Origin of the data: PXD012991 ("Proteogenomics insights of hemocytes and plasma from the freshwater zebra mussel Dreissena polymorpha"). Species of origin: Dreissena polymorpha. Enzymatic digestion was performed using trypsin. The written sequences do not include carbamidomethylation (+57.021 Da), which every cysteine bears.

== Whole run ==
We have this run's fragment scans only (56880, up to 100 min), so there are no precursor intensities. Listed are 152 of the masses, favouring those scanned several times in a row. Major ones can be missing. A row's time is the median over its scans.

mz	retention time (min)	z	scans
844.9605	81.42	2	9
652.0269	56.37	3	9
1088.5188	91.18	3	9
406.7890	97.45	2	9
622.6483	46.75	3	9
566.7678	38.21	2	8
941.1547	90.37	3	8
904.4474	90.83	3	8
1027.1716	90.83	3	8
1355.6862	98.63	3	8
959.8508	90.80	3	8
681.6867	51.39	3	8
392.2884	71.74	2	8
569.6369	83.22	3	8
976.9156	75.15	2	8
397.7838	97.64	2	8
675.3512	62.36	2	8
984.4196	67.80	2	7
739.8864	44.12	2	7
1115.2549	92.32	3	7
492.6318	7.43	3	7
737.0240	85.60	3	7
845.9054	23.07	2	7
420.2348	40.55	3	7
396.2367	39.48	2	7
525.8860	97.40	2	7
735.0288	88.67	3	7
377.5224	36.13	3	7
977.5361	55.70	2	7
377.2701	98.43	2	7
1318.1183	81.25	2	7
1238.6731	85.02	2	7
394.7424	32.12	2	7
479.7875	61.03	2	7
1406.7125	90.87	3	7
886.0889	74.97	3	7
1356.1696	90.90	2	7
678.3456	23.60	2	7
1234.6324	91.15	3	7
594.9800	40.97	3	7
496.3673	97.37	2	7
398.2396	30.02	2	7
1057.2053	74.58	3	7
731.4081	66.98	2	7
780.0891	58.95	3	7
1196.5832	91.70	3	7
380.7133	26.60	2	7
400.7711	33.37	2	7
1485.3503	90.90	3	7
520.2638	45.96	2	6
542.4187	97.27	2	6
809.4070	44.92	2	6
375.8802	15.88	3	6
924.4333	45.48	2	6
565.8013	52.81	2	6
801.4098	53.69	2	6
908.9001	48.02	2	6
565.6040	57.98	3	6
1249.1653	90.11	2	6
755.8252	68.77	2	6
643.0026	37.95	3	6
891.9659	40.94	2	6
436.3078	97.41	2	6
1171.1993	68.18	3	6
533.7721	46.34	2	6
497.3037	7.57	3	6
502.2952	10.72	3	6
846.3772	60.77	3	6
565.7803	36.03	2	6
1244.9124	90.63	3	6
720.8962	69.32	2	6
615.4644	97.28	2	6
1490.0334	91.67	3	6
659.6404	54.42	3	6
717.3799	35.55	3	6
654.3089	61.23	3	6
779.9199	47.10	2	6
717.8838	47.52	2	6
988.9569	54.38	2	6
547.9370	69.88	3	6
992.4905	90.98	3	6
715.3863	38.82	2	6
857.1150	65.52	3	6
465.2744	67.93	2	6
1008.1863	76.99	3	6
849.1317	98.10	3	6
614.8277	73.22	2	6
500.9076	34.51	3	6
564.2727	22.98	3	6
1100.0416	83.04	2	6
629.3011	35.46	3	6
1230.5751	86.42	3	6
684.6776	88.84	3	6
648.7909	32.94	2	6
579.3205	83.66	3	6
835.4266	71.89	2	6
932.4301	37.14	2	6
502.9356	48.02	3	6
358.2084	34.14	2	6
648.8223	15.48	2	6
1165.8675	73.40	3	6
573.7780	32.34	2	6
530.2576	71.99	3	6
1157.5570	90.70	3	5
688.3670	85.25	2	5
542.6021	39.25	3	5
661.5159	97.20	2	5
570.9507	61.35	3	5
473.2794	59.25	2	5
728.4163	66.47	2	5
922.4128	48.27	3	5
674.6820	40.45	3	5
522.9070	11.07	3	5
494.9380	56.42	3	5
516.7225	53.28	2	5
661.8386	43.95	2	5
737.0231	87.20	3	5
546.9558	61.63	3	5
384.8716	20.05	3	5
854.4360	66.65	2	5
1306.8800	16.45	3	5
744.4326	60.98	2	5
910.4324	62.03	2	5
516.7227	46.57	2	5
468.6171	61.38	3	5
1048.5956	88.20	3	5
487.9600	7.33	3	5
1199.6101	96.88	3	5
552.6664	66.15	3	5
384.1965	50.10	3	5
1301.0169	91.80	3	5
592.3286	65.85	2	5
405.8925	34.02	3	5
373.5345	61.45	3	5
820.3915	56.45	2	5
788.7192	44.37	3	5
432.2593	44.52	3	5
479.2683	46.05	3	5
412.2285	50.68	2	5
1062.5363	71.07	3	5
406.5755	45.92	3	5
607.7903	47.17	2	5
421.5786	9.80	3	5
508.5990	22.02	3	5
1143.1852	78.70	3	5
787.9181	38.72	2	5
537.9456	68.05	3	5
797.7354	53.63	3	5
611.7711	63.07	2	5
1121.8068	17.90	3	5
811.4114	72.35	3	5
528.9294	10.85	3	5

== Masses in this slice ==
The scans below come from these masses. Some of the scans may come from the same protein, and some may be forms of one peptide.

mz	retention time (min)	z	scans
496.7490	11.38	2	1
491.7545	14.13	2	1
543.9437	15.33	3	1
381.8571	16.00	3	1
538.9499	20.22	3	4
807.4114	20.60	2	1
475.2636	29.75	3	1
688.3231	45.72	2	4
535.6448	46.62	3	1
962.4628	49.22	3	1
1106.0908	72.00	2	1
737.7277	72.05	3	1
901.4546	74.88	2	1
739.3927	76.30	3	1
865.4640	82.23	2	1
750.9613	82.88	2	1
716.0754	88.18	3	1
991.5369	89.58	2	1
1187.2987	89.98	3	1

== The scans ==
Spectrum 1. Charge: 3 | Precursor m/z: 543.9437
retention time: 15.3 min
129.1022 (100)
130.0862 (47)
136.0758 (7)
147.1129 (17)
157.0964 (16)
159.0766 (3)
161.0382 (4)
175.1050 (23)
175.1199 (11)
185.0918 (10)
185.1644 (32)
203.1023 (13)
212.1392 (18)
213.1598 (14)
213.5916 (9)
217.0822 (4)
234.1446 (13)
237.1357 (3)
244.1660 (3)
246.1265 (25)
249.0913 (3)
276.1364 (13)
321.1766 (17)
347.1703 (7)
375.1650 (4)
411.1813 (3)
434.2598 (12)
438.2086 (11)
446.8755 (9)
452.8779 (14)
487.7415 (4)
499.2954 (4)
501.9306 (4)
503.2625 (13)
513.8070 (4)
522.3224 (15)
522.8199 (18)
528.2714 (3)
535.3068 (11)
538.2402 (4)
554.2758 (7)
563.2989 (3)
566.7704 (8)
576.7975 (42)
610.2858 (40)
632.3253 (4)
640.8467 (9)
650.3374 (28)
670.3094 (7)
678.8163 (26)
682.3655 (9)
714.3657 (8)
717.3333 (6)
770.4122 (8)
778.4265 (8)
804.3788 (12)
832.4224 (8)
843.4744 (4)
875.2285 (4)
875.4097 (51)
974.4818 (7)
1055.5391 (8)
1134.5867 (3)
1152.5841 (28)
First choice: TTM(ox)KPGGYKSEISSK
Chance of being right: 99%
Also possible: n/a
From: HSac2 domain-containing protein (DPMN_128953, A0A9D4H3U8)
Peak annotations: y1-H2O+ = 129.1022, y1-NH3+ = 130.0862, imm. Y = 136.0758, y1+ = 147.1129, a2+ = 175.1050, b2-H2O+ = 185.0918, b2+ = 203.1023, y2+ = 234.1446, y3+ = 321.1766, internal PGGY = 375.1650, y4+ = 434.2598, internal PGGYK = 503.2625, y10++ = 528.2714, y5+ = 563.2989, y11++ = 576.7975, y6-H2O+ = 632.3253, y12++ = 640.8467, y6+ = 650.3374, y13-CH4SO++ = 682.3655, y13++ = 714.3657, y7+ = 778.4265, y10+ = 1055.5391, y11-H2O+ = 1134.5867, y11+ = 1152.5841
Probably co-isolated: IVASYNHQR (2+, m/z 544.29): y1+ = 175.1199, b2+ = 213.1598, y4+ = 554.2758, y6+ = 804.3788, y7+ = 875.4097, y8+ = 974.4818

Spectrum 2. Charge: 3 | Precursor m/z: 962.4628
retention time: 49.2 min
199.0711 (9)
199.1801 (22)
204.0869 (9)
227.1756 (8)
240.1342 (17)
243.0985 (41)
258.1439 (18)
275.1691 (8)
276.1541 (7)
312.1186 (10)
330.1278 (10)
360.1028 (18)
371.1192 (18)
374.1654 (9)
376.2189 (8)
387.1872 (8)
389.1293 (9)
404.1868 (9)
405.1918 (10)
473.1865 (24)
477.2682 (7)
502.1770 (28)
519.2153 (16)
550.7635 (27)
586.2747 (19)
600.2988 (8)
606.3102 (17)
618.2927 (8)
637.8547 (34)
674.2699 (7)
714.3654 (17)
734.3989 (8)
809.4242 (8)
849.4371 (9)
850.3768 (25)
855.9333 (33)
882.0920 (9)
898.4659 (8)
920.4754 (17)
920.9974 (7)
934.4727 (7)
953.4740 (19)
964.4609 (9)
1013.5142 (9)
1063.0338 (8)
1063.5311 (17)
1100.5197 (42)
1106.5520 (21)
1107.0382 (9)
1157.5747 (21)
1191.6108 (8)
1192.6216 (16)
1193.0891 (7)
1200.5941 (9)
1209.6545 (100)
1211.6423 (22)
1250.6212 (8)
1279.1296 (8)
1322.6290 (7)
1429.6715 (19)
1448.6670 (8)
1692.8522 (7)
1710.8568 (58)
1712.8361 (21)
First choice: (ac)-AESGDATSTNAKPAITEVHLEDETTQK
Chance of being right: 99%
Also possible: n/a
From: HSac2 domain-containing protein (DPMN_128953, A0A9D4H3U8)
Peak annotations: b2+ = 243.0985, y2-NH3+ = 258.1439, y2+ = 275.1691, b3-H2O+ = 312.1186, b3+ = 330.1278, internal STNA = 374.1654, y3+ = 376.2189, internal ESGD = 389.1293, y4+ = 477.2682, b5+ = 502.1770, y9++ = 550.7635, y10++ = 600.2988, y5+ = 606.3102, b7+ = 674.2699, y7+ = 850.3768, y15++ = 855.9333, y19++ = 1063.0338, y19++ iso1 = 1063.5311, y9+ = 1100.5197, y20++ = 1106.5520, y22++ = 1192.6216, y12+ = 1429.6715, y15-H2O+ = 1692.8522, y15+ = 1710.8568

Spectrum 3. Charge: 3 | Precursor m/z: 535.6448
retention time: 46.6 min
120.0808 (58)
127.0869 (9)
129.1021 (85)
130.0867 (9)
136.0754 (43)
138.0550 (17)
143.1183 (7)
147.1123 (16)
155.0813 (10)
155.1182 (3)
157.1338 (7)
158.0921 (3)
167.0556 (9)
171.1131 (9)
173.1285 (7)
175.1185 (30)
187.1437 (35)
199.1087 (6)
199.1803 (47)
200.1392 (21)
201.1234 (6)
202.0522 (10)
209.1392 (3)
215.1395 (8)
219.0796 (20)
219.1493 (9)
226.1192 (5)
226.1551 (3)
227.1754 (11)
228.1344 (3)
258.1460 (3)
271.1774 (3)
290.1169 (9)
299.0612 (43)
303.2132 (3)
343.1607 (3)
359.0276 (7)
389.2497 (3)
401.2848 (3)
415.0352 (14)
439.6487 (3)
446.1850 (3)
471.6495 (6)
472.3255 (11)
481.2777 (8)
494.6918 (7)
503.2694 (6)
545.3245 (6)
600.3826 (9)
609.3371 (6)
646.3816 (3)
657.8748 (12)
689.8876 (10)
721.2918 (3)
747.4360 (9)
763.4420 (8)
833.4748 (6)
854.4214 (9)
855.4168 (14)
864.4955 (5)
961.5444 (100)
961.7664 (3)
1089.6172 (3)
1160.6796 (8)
First choice: IIAM(ox)AKPTYQAILR
Chance of being right: 99%
Also possible: n/a
From: U5 small nuclear ribonucleoprotein 200 kDa helicase (DPMN_166285, A0A9D4EYC9)
Peak annotations: imm. Y = 136.0754, y1-NH3+ = 158.0921, y1+ = 175.1185, a2+ = 199.1803, b2+ = 227.1754, y2-NH3+ = 271.1774, internal AM(ox)A = 290.1169, y3+ = 401.2848, y4+ = 472.3255, y8++ = 481.2777, b9++ = 503.2694, y9++ = 545.3245, y5+ = 600.3826, y12++ = 689.8876, y6+ = 763.4420, y7+ = 864.4955, y8+ = 961.5444, y10+ = 1160.6796

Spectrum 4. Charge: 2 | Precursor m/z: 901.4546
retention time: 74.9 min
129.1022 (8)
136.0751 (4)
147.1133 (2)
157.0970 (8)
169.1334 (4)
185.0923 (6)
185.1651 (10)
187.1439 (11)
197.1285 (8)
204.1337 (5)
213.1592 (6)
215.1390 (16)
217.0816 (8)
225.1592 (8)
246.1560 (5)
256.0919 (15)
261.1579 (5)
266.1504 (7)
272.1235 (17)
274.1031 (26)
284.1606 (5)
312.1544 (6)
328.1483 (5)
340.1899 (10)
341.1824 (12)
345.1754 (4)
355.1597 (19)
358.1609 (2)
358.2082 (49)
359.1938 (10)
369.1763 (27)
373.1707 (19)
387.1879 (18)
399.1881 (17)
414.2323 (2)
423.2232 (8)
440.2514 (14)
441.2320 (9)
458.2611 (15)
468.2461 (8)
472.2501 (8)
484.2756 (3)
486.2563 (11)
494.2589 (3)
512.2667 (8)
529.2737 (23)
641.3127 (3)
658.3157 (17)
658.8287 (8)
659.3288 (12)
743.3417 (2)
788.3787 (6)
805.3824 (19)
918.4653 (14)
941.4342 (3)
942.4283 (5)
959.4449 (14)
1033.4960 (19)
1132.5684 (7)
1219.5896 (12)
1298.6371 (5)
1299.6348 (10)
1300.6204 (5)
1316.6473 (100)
First choice: VGDTLPSVDLFEGNPGGK
Chance of being right: 99%
Also possible: n/a
From: Peroxiredoxin-5 (DPMN_086553, A0A9D4KR41)
Peak annotations: a2+ = 129.1022, y1+ = 147.1133, b2+ = 157.0970, internal PS = 185.0923, internal TL-CO = 187.1439, internal TL-H2O = 197.1285, y2+ = 204.1337, internal TL = 215.1390, internal DT = 217.0816, internal GDT-H2O = 256.0919, y3+ = 261.1579, internal PSV-H2O = 266.1504, b3+ = 272.1235, internal GDT = 274.1031, internal PSV = 284.1606, y4-NH3+ = 341.1824, a4+ = 345.1754, b4-H2O+ = 355.1597, y4+ = 358.2082, b4+ = 373.1707, internal GDTL = 387.1879, internal PSVD = 399.1881, a5+ = 458.2611, b5-H2O+ = 468.2461, y5+ = 472.2501, b5+ = 486.2563, y6+ = 529.2737, y7+ = 658.3157, y13++ = 658.8287, y8+ = 805.3824, y9+ = 918.4653, y10+ = 1033.4960, y11+ = 1132.5684, y12+ = 1219.5896, y13-H2O+ = 1298.6371, y13-NH3+ = 1299.6348, y13+ = 1316.6473

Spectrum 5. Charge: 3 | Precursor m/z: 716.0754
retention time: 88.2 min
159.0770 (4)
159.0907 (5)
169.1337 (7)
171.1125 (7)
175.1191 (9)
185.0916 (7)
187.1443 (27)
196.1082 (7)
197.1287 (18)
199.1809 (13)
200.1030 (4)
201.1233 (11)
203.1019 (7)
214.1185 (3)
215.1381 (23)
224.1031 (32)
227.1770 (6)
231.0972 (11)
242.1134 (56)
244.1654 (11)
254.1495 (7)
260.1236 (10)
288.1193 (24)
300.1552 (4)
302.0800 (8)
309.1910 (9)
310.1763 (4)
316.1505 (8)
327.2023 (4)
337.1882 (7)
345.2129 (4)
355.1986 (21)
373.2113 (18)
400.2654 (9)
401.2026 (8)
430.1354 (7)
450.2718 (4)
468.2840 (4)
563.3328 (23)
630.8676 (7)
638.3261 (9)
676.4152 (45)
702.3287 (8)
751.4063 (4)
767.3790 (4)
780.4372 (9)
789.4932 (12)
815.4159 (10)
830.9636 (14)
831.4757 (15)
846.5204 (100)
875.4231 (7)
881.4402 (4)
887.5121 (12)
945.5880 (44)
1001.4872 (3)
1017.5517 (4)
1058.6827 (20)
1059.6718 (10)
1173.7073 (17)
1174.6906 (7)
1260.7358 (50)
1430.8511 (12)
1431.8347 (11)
First choice: GTTLLTEGISDLVGILYRPK
Chance of being right: 99%
Also possible: n/a
From: U5 small nuclear ribonucleoprotein 200 kDa helicase (DPMN_166285, A0A9D4EYC9)
Peak annotations: b2+ = 159.0770, internal GI = 171.1125, internal TT-H2O = 185.0916, internal TL-CO = 187.1443, internal TL-H2O = 197.1287, internal LL-CO = 199.1809, internal IS = 201.1233, internal TT = 203.1019, internal TL = 215.1381, internal LL = 227.1770, internal TE = 231.0972, b3-H2O+ = 242.1134, y2+ = 244.1654, b3+ = 260.1236, internal TEG = 288.1193, internal EGI = 300.1552, internal ISD = 316.1505, a4+ = 345.2129, b4-H2O+ = 355.1986, b4+ = 373.2113, y3+ = 400.2654, internal LTEG = 401.2026, b5-H2O+ = 468.2840, y4+ = 563.3328, y11++ = 630.8676, y5+ = 676.4152, y14++ = 780.4372, y6+ = 789.4932, y15++ = 830.9636, y7+ = 846.5204, y16++ = 887.5121, y8+ = 945.5880, y9+ = 1058.6827, y10+ = 1173.7073, y11+ = 1260.7358, y13+ = 1430.8511

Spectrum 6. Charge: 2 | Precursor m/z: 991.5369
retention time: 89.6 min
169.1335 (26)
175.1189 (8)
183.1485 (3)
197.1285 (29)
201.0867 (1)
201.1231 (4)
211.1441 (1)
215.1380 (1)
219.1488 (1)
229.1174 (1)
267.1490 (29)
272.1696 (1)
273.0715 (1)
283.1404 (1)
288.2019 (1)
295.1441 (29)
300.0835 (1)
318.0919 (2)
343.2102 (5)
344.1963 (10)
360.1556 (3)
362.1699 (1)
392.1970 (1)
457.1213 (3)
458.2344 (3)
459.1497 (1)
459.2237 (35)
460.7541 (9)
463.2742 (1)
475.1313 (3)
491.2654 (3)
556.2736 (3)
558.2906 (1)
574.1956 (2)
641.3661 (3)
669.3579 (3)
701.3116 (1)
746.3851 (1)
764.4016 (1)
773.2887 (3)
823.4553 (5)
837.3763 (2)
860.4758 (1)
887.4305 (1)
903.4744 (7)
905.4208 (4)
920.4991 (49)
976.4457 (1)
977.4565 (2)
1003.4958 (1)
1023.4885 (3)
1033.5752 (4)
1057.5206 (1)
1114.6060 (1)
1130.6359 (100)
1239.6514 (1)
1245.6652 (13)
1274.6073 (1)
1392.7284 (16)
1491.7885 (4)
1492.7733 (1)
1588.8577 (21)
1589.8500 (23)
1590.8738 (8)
First choice: FFVPVFDPLPPQYFIR
Chance of being right: 99%
Also possible: n/a
From: U5 small nuclear ribonucleoprotein 200 kDa helicase (DPMN_166285, A0A9D4EYC9)
Peak annotations: internal VP-CO = 169.1335, y1+ = 175.1189, internal PL-CO = 183.1485, internal VP = 197.1285, internal PL = 211.1441, a2+ = 267.1490, y2+ = 288.2019, b2+ = 295.1441, internal FVP = 344.1963, internal FDP = 360.1556, internal VFD = 362.1699, internal PVFD = 459.2237, b4+ = 491.2654, internal PVFDP = 556.2736, internal PVFDPL = 669.3579, internal PPQYFI = 746.3851, y6+ = 823.4553, y7-NH3+ = 903.4744, y7+ = 920.4991, y8+ = 1033.5752, y9+ = 1130.6359, y10+ = 1245.6652, y11+ = 1392.7284, y12+ = 1491.7885, y13+ = 1588.8577, y13+ iso1 = 1589.8500

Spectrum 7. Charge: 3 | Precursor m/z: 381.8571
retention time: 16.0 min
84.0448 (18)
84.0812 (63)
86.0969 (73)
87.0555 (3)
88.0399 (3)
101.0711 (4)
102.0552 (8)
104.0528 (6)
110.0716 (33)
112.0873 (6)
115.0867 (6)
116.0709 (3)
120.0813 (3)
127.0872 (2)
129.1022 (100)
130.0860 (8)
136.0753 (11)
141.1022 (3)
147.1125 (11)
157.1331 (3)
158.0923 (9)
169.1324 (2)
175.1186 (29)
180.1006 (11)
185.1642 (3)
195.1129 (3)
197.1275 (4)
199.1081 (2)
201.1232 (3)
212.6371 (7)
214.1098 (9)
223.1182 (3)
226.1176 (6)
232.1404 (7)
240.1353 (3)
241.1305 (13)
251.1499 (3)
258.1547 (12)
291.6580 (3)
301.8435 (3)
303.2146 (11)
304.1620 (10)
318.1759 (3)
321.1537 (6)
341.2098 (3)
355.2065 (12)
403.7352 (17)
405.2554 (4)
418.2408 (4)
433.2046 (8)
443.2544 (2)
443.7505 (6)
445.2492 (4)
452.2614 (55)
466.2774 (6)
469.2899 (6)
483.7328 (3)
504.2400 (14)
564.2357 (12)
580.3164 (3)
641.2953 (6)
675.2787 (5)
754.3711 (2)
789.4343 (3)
First choice: TRPPQMEER
Chance of being right: 99%
Also possible: n/a
From: U5 small nuclear ribonucleoprotein 200 kDa helicase (DPMN_166285, A0A9D4EYC9)
Peak annotations: imm. E-H2O = 84.0448, imm. Q = 101.0711, imm. E = 102.0552, imm. M = 104.0528, imm. R-NH3 = 112.0873, y1-NH3+ = 158.0923, y1+ = 175.1186, b2-NH3+ = 241.1305, b2+ = 258.1547, y2+ = 304.1620, b3+ = 355.2065, y3+ = 433.2046, b4+ = 452.2614, y4+ = 564.2357, b5+ = 580.3164, y5-NH3+ = 675.2787

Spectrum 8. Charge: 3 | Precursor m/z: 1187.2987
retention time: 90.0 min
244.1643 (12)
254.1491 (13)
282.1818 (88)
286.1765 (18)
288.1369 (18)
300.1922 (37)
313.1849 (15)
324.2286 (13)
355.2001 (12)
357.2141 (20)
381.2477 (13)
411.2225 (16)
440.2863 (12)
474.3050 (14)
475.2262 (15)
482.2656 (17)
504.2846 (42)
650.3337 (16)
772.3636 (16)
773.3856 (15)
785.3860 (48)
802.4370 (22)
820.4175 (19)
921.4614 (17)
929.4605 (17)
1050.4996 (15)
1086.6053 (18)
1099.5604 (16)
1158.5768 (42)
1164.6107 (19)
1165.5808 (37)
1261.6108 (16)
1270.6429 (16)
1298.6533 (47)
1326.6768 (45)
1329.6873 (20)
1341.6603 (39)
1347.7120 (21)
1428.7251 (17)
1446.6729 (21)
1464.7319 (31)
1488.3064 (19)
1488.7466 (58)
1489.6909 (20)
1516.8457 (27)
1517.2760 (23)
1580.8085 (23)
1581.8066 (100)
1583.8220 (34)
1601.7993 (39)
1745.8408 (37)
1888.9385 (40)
First choice: VTVVEGPILIQSYASISSIIFNQSNIGYFKDR at M+1
Chance of being right: 75%
Also possible: VTVVEGPILIQ(deam)SYASISSIIFNQSNIGYFKDR, probability 15%
From: HSac2 domain-containing protein (DPMN_128953, A0A9D4H3U8)
Peak annotations (best match): b3-H2O+ = 282.1818, b3+ = 300.1922, internal PIL = 324.2286, b4-H2O+ = 381.2477, y6+ = 785.3860, y9+ = 1099.5604, y11+ = 1341.6603, y12+ = 1488.7466, y28++ = 1580.8085, y13-H2O+ = 1583.8220, y13+ = 1601.7993, y16+ = 1888.9385

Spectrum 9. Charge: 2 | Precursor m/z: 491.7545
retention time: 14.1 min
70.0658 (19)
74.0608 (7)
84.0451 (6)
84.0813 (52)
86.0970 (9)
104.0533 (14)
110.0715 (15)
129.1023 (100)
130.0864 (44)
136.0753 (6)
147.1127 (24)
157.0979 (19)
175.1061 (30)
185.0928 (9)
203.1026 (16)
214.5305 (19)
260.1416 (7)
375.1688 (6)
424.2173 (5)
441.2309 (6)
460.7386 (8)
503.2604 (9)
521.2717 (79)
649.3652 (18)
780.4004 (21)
First choice: TTMKPGGYK
Chance of being right: 99%
Also possible: n/a
From: HSac2 domain-containing protein (DPMN_128953, A0A9D4H3U8)
Peak annotations: imm. P = 70.0658, a1+ = 74.0608, imm. K-NH3 = 84.0813, imm. M = 104.0533, y1-H2O+ = 129.1023, y1-NH3+ = 130.0864, imm. Y = 136.0753, y1+ = 147.1127, a2+ = 175.1061, b2-H2O+ = 185.0928, b2+ = 203.1026, internal MK = 260.1416, internal PGGY = 375.1688, y4+ = 424.2173, y8++ = 441.2309, y5+ = 521.2717, y6+ = 649.3652, y7+ = 780.4004

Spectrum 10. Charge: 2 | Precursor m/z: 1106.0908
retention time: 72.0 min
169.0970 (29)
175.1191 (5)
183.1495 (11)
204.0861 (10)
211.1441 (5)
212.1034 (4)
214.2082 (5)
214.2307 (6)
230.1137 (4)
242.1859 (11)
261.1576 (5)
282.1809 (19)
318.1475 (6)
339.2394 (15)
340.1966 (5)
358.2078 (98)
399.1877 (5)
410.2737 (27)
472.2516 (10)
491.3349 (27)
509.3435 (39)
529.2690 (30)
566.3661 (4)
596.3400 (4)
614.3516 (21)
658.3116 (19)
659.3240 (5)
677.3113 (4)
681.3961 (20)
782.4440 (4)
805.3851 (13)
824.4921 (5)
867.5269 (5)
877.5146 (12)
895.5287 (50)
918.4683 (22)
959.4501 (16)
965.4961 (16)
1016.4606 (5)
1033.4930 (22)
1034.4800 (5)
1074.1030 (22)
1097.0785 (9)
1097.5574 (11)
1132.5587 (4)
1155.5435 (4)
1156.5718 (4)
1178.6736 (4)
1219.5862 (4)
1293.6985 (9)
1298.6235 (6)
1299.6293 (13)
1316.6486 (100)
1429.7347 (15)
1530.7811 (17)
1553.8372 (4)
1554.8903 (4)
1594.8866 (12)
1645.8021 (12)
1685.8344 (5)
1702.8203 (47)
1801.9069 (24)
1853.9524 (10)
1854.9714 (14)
Against scan 4, the neutral mass is about 409.27 Da heavier. Recurring here: that scan's y6+, y7+, y8+, y9+, y10+, y11+, y12+ and y13+. Moved by the same mass: that scan's b2+ to 566.3661 (b6+ here), b3+ to 681.3961 (b7+ here), b4+ to 782.4440 (b8+ here), b5+ to 895.5287 (b9+ here).
First choice: APIKVGDTLPSVDLFEGNPGGK
Chance of being right: 99%
Also possible: n/a
From: Peroxiredoxin-5 (DPMN_086553, A0A9D4KR41)
Peak annotations: b2+ = 169.0970, internal PI-CO = 183.1495, internal PI = 211.1441, internal NP = 212.1034, internal IK = 242.1859, y3+ = 261.1576, b3+ = 282.1809, internal PIK = 339.2394, y4-H2O+ = 340.1966, y4+ = 358.2078, internal PSVD = 399.1877, b4+ = 410.2737, y5+ = 472.2516, b5-H2O+ = 491.3349, b5+ = 509.3435, y6+ = 529.2690, b6+ = 566.3661, y7+ = 658.3116, b7+ = 681.3961, b8+ = 782.4440, y8+ = 805.3851, a9+ = 867.5269, b9-H2O+ = 877.5146, b9+ = 895.5287, y9+ = 918.4683, y19++ = 965.4961, y10-NH3+ = 1016.4606, y10+ = 1033.4930, p-H2O++ = 1097.0785, p-NH3++ = 1097.5574, y11+ = 1132.5587, b12+ = 1178.6736, y12+ = 1219.5862, b13+ = 1293.6985, y13-H2O+ = 1298.6235, y13-NH3+ = 1299.6293, y13+ = 1316.6486, y14+ = 1429.7347, y15+ = 1530.7811, b15+ = 1553.8372, y16+ = 1645.8021, y17+ = 1702.8203, y18+ = 1801.9069, b18+ = 1853.9524, b18+ iso1 = 1854.9714

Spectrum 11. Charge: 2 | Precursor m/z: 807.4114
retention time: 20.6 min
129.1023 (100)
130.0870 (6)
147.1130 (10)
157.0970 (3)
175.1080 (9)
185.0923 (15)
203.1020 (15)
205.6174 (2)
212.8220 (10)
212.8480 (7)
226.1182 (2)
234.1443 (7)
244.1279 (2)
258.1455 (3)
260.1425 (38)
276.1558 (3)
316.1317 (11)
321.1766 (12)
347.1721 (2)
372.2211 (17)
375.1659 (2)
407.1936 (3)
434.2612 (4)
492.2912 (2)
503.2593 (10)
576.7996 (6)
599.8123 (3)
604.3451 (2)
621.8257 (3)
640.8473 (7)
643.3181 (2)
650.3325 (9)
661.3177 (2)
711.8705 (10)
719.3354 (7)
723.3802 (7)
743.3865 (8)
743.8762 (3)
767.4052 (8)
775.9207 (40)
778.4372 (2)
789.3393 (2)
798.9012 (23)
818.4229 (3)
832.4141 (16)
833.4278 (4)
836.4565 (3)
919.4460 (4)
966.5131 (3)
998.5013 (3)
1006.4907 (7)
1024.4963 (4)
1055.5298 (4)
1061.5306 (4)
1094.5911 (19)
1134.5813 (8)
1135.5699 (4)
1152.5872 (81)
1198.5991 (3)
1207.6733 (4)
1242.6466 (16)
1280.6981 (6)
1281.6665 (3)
Against scan 1, this peptide measures about 16.00 Da lighter. Recurring here: scan 1's y3+, y4+, y6+, y7+, y10+, y11+, y11++ and y12++.
First choice: TTMKPGGYKSEISSK
Chance of being right: 99%
Also possible: n/a
From: HSac2 domain-containing protein (DPMN_128953, A0A9D4H3U8)
Peak annotations: y1-H2O+ = 129.1023, y1-NH3+ = 130.0870, y1+ = 147.1130, a2+ = 175.1080, b2-H2O+ = 185.0923, b2+ = 203.1020, y2+ = 234.1443, b3-H2O+ = 316.1317, y3+ = 321.1766, internal PGGY = 375.1659, y4+ = 434.2612, internal PGGYK = 503.2593, y11++ = 576.7996, y12++ = 640.8473, y6+ = 650.3325, y7+ = 778.4372, p-NH3++ = 798.9012, y9+ = 998.5013, y10+ = 1055.5298, y11-H2O+ = 1134.5813, y11-NH3+ = 1135.5699, y11+ = 1152.5872, y12+ = 1280.6981
Probably co-isolated: KYDLPEKRPDPQK (2+, m/z 807.44): y3+ = 372.2211, b3+ = 407.1936, y9+ = 1094.5911, y10+ = 1207.6733, b10+ = 1242.6466

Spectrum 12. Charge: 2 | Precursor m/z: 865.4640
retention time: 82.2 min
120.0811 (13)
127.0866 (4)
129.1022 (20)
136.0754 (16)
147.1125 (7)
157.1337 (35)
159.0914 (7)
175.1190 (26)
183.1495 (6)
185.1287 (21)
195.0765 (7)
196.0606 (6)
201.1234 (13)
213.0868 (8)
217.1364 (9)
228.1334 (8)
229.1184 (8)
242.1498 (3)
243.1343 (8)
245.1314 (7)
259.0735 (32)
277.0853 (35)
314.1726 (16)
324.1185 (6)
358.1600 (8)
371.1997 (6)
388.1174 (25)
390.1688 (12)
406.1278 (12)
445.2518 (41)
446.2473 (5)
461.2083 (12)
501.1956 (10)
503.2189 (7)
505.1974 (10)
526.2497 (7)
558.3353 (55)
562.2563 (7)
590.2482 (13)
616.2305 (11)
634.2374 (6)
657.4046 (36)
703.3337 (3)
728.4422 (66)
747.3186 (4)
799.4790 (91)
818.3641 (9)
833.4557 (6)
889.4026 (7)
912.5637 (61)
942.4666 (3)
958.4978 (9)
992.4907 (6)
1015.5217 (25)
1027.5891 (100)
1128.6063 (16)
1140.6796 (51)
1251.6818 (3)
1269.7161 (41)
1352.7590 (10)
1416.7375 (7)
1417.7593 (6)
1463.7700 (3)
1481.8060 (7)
First choice: AIEM(ox)ELDLAAVLGNVR
Chance of being right: 99%
Also possible: n/a
From: Peroxiredoxin-5 (DPMN_086553, A0A9D4KR41)
Peak annotations: a2+ = 157.1337, y1+ = 175.1190, b2+ = 185.1287, internal LD-CO = 201.1234, internal LD = 229.1184, internal AAV = 242.1498, internal IE = 243.1343, internal EM(ox)-H2O = 259.0735, internal EM(ox) = 277.0853, b3+ = 314.1726, internal ELD = 358.1600, y3-NH3+ = 371.1997, internal EM(ox)E-H2O = 388.1174, internal IEM(ox) = 390.1688, internal EM(ox)E = 406.1278, y4+ = 445.2518, b4+ = 461.2083, internal M(ox)ELD = 505.1974, b5-CH4SO+ = 526.2497, y5+ = 558.3353, a5+ = 562.2563, b5+ = 590.2482, y6+ = 657.4046, b6+ = 703.3337, y7+ = 728.4422, y8+ = 799.4790, b7+ = 818.3641, y9+ = 912.5637, y10+ = 1027.5891, y11+ = 1140.6796, y12+ = 1269.7161, y13-CH4SO+ = 1352.7590, y14-CH4SO+ = 1481.8060

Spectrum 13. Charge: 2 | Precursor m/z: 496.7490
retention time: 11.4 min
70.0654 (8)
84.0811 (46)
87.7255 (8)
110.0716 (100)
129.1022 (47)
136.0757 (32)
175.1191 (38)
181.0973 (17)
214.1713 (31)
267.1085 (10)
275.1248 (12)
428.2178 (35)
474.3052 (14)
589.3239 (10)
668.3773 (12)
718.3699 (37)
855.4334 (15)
First choice: HHEDSVLR
Chance of being right: 99%
Also possible: n/a
From: U5 small nuclear ribonucleoprotein 200 kDa helicase (DPMN_166285, A0A9D4EYC9)
Peak annotations: imm. H = 110.0716, y1+ = 175.1191, internal HE = 267.1085, b2+ = 275.1248, y7++ = 428.2178, y4+ = 474.3052, y5+ = 589.3239, y6+ = 718.3699, y7+ = 855.4334

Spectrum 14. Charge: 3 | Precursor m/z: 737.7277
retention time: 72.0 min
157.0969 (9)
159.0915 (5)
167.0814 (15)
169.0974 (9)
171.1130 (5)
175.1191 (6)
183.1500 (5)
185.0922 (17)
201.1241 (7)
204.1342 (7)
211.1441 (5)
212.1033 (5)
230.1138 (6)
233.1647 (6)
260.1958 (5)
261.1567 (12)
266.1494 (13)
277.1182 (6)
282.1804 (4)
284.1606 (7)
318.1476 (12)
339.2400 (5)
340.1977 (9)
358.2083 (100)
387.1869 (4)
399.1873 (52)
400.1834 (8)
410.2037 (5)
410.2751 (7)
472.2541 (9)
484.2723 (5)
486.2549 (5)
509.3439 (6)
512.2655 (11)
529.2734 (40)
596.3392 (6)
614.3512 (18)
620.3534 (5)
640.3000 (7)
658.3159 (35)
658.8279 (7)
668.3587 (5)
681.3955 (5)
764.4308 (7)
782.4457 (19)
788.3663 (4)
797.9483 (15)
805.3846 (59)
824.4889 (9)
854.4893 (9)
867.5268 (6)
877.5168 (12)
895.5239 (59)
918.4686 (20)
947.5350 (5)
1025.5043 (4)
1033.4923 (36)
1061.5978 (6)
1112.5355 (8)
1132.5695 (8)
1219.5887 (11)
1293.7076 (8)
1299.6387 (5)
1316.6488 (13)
Same neutral mass as scan 10, at another charge and at about the same time. Shared peaks include scan 10's y6+, y7+, y8+, y9+, y10+, y11+, y12+ and y13+.
First choice: APIKVGDTLPSVDLFEGNPGGK
Chance of being right: 99%
Also possible: n/a
From: Peroxiredoxin-5 (DPMN_086553, A0A9D4KR41)
Peak annotations: internal VG = 157.0969, internal PS-H2O = 167.0814, b2+ = 169.0974, internal PI-CO = 183.1500, internal PS = 185.0922, y2+ = 204.1342, internal PI = 211.1441, internal NP = 212.1033, y3+ = 261.1567, internal PSV-H2O = 266.1494, internal FE = 277.1182, b3+ = 282.1804, internal PSV = 284.1606, internal PIK = 339.2400, y4-H2O+ = 340.1977, y4+ = 358.2083, internal GDTL = 387.1869, internal PSVD = 399.1873, b4+ = 410.2751, y5+ = 472.2541, b5+ = 509.3439, y6+ = 529.2734, y7-H2O+ = 640.3000, y7+ = 658.3159, y13++ = 658.8279, b7+ = 681.3955, b8-H2O+ = 764.4308, b8+ = 782.4457, y8-NH3+ = 788.3663, y8+ = 805.3846, a9+ = 867.5268, b9-H2O+ = 877.5168, b9+ = 895.5239, y9+ = 918.4686, y10+ = 1033.4923, b11-H2O+ = 1061.5978, y11+ = 1132.5695, y12+ = 1219.5887, b13+ = 1293.7076, y13+ = 1316.6488

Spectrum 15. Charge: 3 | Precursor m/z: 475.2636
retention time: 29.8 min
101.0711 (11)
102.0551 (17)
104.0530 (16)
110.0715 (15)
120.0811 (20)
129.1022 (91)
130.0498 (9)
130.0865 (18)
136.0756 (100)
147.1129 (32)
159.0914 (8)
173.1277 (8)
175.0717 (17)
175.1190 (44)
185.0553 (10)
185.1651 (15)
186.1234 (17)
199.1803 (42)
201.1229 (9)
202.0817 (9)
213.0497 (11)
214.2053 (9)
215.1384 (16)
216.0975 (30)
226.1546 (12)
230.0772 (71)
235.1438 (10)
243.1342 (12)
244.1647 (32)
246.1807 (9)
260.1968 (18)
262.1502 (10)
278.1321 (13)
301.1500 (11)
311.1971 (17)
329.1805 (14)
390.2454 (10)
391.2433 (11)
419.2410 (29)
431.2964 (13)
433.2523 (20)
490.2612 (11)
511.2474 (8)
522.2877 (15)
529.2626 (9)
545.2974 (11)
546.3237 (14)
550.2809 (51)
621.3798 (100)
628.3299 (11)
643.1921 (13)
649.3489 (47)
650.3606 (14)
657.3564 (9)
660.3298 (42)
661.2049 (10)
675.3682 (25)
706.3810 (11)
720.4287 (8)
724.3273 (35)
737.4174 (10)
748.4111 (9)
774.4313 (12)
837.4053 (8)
First choice: RYVMVVEDGKVK at M+1
Chance of being right: 99%
Also possible: n/a
From: Peroxiredoxin-5 (DPMN_086553, A0A9D4KR41)
Peak annotations: imm. E = 102.0551, imm. M = 104.0530, y1-H2O+ = 129.1022, y1-NH3+ = 130.0865, imm. Y = 136.0756, y1+ = 147.1129, y2+ = 246.1807, internal DGK = 301.1500, y6-H2O++ = 329.1805, a3+ = 391.2433, b3+ = 419.2410, y4+ = 431.2964, a4+ = 522.2877, y5+ = 546.3237, b4+ = 550.2809, b5+ = 649.3489, y6-H2O+ = 657.3564, y6+ = 675.3682, b6+ = 748.4111, y7+ = 774.4313

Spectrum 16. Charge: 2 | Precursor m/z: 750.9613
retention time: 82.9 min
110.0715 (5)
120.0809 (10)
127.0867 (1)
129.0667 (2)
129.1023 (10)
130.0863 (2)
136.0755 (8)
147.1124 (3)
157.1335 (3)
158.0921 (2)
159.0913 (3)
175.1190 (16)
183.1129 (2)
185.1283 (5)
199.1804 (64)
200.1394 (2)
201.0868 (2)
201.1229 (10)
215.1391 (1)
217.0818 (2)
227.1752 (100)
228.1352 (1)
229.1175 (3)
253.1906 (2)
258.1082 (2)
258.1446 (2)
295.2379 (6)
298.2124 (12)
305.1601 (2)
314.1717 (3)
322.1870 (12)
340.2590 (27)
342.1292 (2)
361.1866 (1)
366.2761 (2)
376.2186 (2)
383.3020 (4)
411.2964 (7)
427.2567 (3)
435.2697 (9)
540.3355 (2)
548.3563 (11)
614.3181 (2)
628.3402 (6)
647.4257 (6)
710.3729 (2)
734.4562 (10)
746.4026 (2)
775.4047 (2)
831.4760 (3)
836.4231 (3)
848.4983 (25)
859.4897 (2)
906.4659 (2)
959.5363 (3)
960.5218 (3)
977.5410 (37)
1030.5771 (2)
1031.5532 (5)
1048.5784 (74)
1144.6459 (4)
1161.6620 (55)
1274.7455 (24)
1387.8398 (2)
First choice: ILILAENSVLIFR
Chance of being right: 99%
Also possible: n/a
From: HSac2 domain-containing protein (DPMN_128953, A0A9D4H3U8)
Peak annotations: imm. F = 120.0809, internal LA-CO = 157.1335, y1-NH3+ = 158.0921, y1+ = 175.1190, internal LA = 185.1283, a2+ = 199.1804, internal AE = 201.0868, b2+ = 227.1752, internal ILA = 298.2124, y2-NH3+ = 305.1601, internal LAE = 314.1717, y2+ = 322.1870, b3+ = 340.2590, internal LILA = 411.2964, internal ILAE = 427.2567, y3+ = 435.2697, y4+ = 548.3563, y5+ = 647.4257, y6+ = 734.4562, y7-NH3+ = 831.4760, y7+ = 848.4983, y8-H2O+ = 959.5363, y8-NH3+ = 960.5218, y8+ = 977.5410, y9-H2O+ = 1030.5771, y9-NH3+ = 1031.5532, y9+ = 1048.5784, y10-NH3+ = 1144.6459, y10+ = 1161.6620, y11+ = 1274.7455, y12+ = 1387.8398

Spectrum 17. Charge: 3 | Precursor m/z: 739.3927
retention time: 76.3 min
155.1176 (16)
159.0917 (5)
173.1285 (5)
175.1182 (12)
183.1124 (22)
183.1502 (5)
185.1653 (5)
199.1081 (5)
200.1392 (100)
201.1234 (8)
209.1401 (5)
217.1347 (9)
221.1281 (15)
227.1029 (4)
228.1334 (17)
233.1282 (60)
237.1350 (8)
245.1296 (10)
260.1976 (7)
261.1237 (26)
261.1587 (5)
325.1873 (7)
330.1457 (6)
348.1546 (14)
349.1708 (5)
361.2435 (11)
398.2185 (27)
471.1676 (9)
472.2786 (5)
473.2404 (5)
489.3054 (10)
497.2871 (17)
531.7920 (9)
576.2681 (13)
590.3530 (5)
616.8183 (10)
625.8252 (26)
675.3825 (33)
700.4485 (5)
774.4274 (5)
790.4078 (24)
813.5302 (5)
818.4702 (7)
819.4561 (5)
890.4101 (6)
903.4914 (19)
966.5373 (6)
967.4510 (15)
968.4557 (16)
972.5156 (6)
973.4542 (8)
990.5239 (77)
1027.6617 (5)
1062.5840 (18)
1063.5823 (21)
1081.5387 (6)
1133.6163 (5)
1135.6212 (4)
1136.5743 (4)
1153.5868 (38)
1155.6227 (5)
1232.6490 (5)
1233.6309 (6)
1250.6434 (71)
First choice: FLHVPEEDIAPFLDKISDK at M+3
Chance of being right: 90%
Also possible: n/a
From: U5 small nuclear ribonucleoprotein 200 kDa helicase (DPMN_166285, A0A9D4EYC9)
Peak annotations: b2+ = 261.1587, y3+ = 349.1708, b3+ = 398.2185, b4+ = 497.2871, y9++ = 531.7920, y5+ = 590.3530, y7+ = 818.4702, b8+ = 967.4510, b8+ iso1 = 968.4557, y9+ = 1062.5840, y9+ iso1 = 1063.5823, y10+ = 1133.6163

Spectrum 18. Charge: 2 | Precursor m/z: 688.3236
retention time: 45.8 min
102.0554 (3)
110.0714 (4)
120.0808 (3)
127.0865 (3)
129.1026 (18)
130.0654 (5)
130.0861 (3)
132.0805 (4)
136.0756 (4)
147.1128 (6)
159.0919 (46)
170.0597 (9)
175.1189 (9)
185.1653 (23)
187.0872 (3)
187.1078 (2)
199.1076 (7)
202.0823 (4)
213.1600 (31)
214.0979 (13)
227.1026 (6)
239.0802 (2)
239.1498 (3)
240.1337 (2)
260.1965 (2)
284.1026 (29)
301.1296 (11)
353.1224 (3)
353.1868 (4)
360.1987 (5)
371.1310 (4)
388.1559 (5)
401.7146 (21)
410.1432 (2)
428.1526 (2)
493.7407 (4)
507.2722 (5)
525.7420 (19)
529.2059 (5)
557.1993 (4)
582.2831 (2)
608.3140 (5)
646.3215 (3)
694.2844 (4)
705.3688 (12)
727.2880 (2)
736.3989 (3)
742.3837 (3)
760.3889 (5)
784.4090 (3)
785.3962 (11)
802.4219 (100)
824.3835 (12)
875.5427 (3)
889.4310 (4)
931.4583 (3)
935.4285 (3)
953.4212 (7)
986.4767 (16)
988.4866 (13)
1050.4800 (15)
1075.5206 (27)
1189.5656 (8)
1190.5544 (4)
First choice: WNSGEPPTFGQR
Chance of being right: 99%
Also possible: n/a
From: HSac2 domain-containing protein (DPMN_128953, A0A9D4H3U8)
Peak annotations: imm. E = 102.0554, imm. F = 120.0808, imm. W = 159.0919, y1+ = 175.1189, internal PT = 199.1076, internal NS = 202.0823, internal EP = 227.1026, b2-NH3+ = 284.1026, b2+ = 301.1296, y6++ = 353.1868, y3+ = 360.1987, b3-NH3+ = 371.1310, b3+ = 388.1559, y7++ = 401.7146, b4-NH3+ = 428.1526, y4+ = 507.2722, b5-NH3+ = 557.1993, y5+ = 608.3140, y6+ = 705.3688, y7-H2O+ = 784.4090, y7-NH3+ = 785.3962, y7+ = 802.4219, y8+ = 931.4583, y9+ = 988.4866, y10+ = 1075.5206, y11+ = 1189.5656

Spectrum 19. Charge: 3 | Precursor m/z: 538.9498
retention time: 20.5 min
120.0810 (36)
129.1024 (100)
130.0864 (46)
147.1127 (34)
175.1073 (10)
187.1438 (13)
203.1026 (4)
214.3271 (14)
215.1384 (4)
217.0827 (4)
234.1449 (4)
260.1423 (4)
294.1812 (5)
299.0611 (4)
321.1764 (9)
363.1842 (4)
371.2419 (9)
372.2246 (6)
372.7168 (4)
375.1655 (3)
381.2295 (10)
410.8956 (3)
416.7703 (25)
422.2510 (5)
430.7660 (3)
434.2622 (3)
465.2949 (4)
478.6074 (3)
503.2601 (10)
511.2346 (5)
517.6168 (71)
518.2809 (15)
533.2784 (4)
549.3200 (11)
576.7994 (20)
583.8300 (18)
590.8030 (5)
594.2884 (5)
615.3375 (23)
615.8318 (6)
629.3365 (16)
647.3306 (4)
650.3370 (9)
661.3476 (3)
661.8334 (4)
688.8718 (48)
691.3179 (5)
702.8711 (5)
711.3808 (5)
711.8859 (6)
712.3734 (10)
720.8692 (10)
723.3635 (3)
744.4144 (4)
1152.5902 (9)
First choice: TTMKPGGYKSEISSK at M+1
Chance of being right: 99%
Also possible: n/a
From: HSac2 domain-containing protein (DPMN_128953, A0A9D4H3U8)
Peak annotations: y1-H2O+ = 129.1024, y1-NH3+ = 130.0864, y1+ = 147.1127, a2+ = 175.1073, b2+ = 203.1026, y2+ = 234.1449, y3+ = 321.1764, internal PGGY = 375.1655, y4+ = 434.2622, internal PGGYK = 503.2601, y11++ = 576.7994, b12++ = 647.3306, y6+ = 650.3370, y11+ = 1152.5902

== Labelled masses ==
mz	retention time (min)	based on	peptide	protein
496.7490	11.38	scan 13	HHEDSVLR	U5 small nuclear ribonucleoprotein 200 kDa helicase (A0A9D4EYC9)
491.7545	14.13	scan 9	TTMKPGGYK	HSac2 domain-containing protein (A0A9D4H3U8)
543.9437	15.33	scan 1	TTM(ox)KPGGYKSEISSK	HSac2 domain-containing protein (A0A9D4H3U8)
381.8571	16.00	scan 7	TRPPQMEER	U5 small nuclear ribonucleoprotein 200 kDa helicase (A0A9D4EYC9)
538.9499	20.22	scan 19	TTMKPGGYKSEISSK at M+1	HSac2 domain-containing protein (A0A9D4H3U8)
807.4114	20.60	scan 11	TTMKPGGYKSEISSK	HSac2 domain-containing protein (A0A9D4H3U8)
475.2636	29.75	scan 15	RYVMVVEDGKVK at M+1	Peroxiredoxin-5 (A0A9D4KR41)
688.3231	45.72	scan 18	WNSGEPPTFGQR	HSac2 domain-containing protein (A0A9D4H3U8)
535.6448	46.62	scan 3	IIAM(ox)AKPTYQAILR	U5 small nuclear ribonucleoprotein 200 kDa helicase (A0A9D4EYC9)
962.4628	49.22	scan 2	(ac)-AESGDATSTNAKPAITEVHLEDETTQK	HSac2 domain-containing protein (A0A9D4H3U8)
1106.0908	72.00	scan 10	APIKVGDTLPSVDLFEGNPGGK	Peroxiredoxin-5 (A0A9D4KR41)
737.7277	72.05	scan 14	APIKVGDTLPSVDLFEGNPGGK	Peroxiredoxin-5 (A0A9D4KR41)
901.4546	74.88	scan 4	VGDTLPSVDLFEGNPGGK	Peroxiredoxin-5 (A0A9D4KR41)
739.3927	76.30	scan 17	FLHVPEEDIAPFLDKISDK at M+3	U5 small nuclear ribonucleoprotein 200 kDa helicase (A0A9D4EYC9)
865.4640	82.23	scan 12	AIEM(ox)ELDLAAVLGNVR	Peroxiredoxin-5 (A0A9D4KR41)
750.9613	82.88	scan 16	ILILAENSVLIFR	HSac2 domain-containing protein (A0A9D4H3U8)
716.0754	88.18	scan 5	GTTLLTEGISDLVGILYRPK	U5 small nuclear ribonucleoprotein 200 kDa helicase (A0A9D4EYC9)
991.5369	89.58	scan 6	FFVPVFDPLPPQYFIR	U5 small nuclear ribonucleoprotein 200 kDa helicase (A0A9D4EYC9)
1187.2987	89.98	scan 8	VTVVEGPILIQSYASISSIIFNQSNIGYFKDR at M+1 (uncertain)	HSac2 domain-containing protein (A0A9D4H3U8)

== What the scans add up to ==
- Scans 1, 2, 8, 9, 11, 16, 18 and 19: 6 peptides of HSac2 domain-containing protein (DPMN_128953, A0A9D4H3U8). These scans cover residues 2-28, 78-92, 141-153, 204-215 and 271-302 of its 307 residues.
- Scans 3, 5, 6, 7, 13 and 17: 6 peptides of U5 small nuclear ribonucleoprotein 200 kDa helicase (DPMN_166285, A0A9D4EYC9). These scans cover residues 59-67, 86-105, 1256-1271, 1541-1554, 1597-1615 and 1870-1877 of its 2146 residues.
- Scans 4, 10, 12, 14 and 15: 4 peptides of Peroxiredoxin-5 (DPMN_086553, A0A9D4KR41). These scans cover residues 32-53, 138-153 and 156-167 of its 190 residues.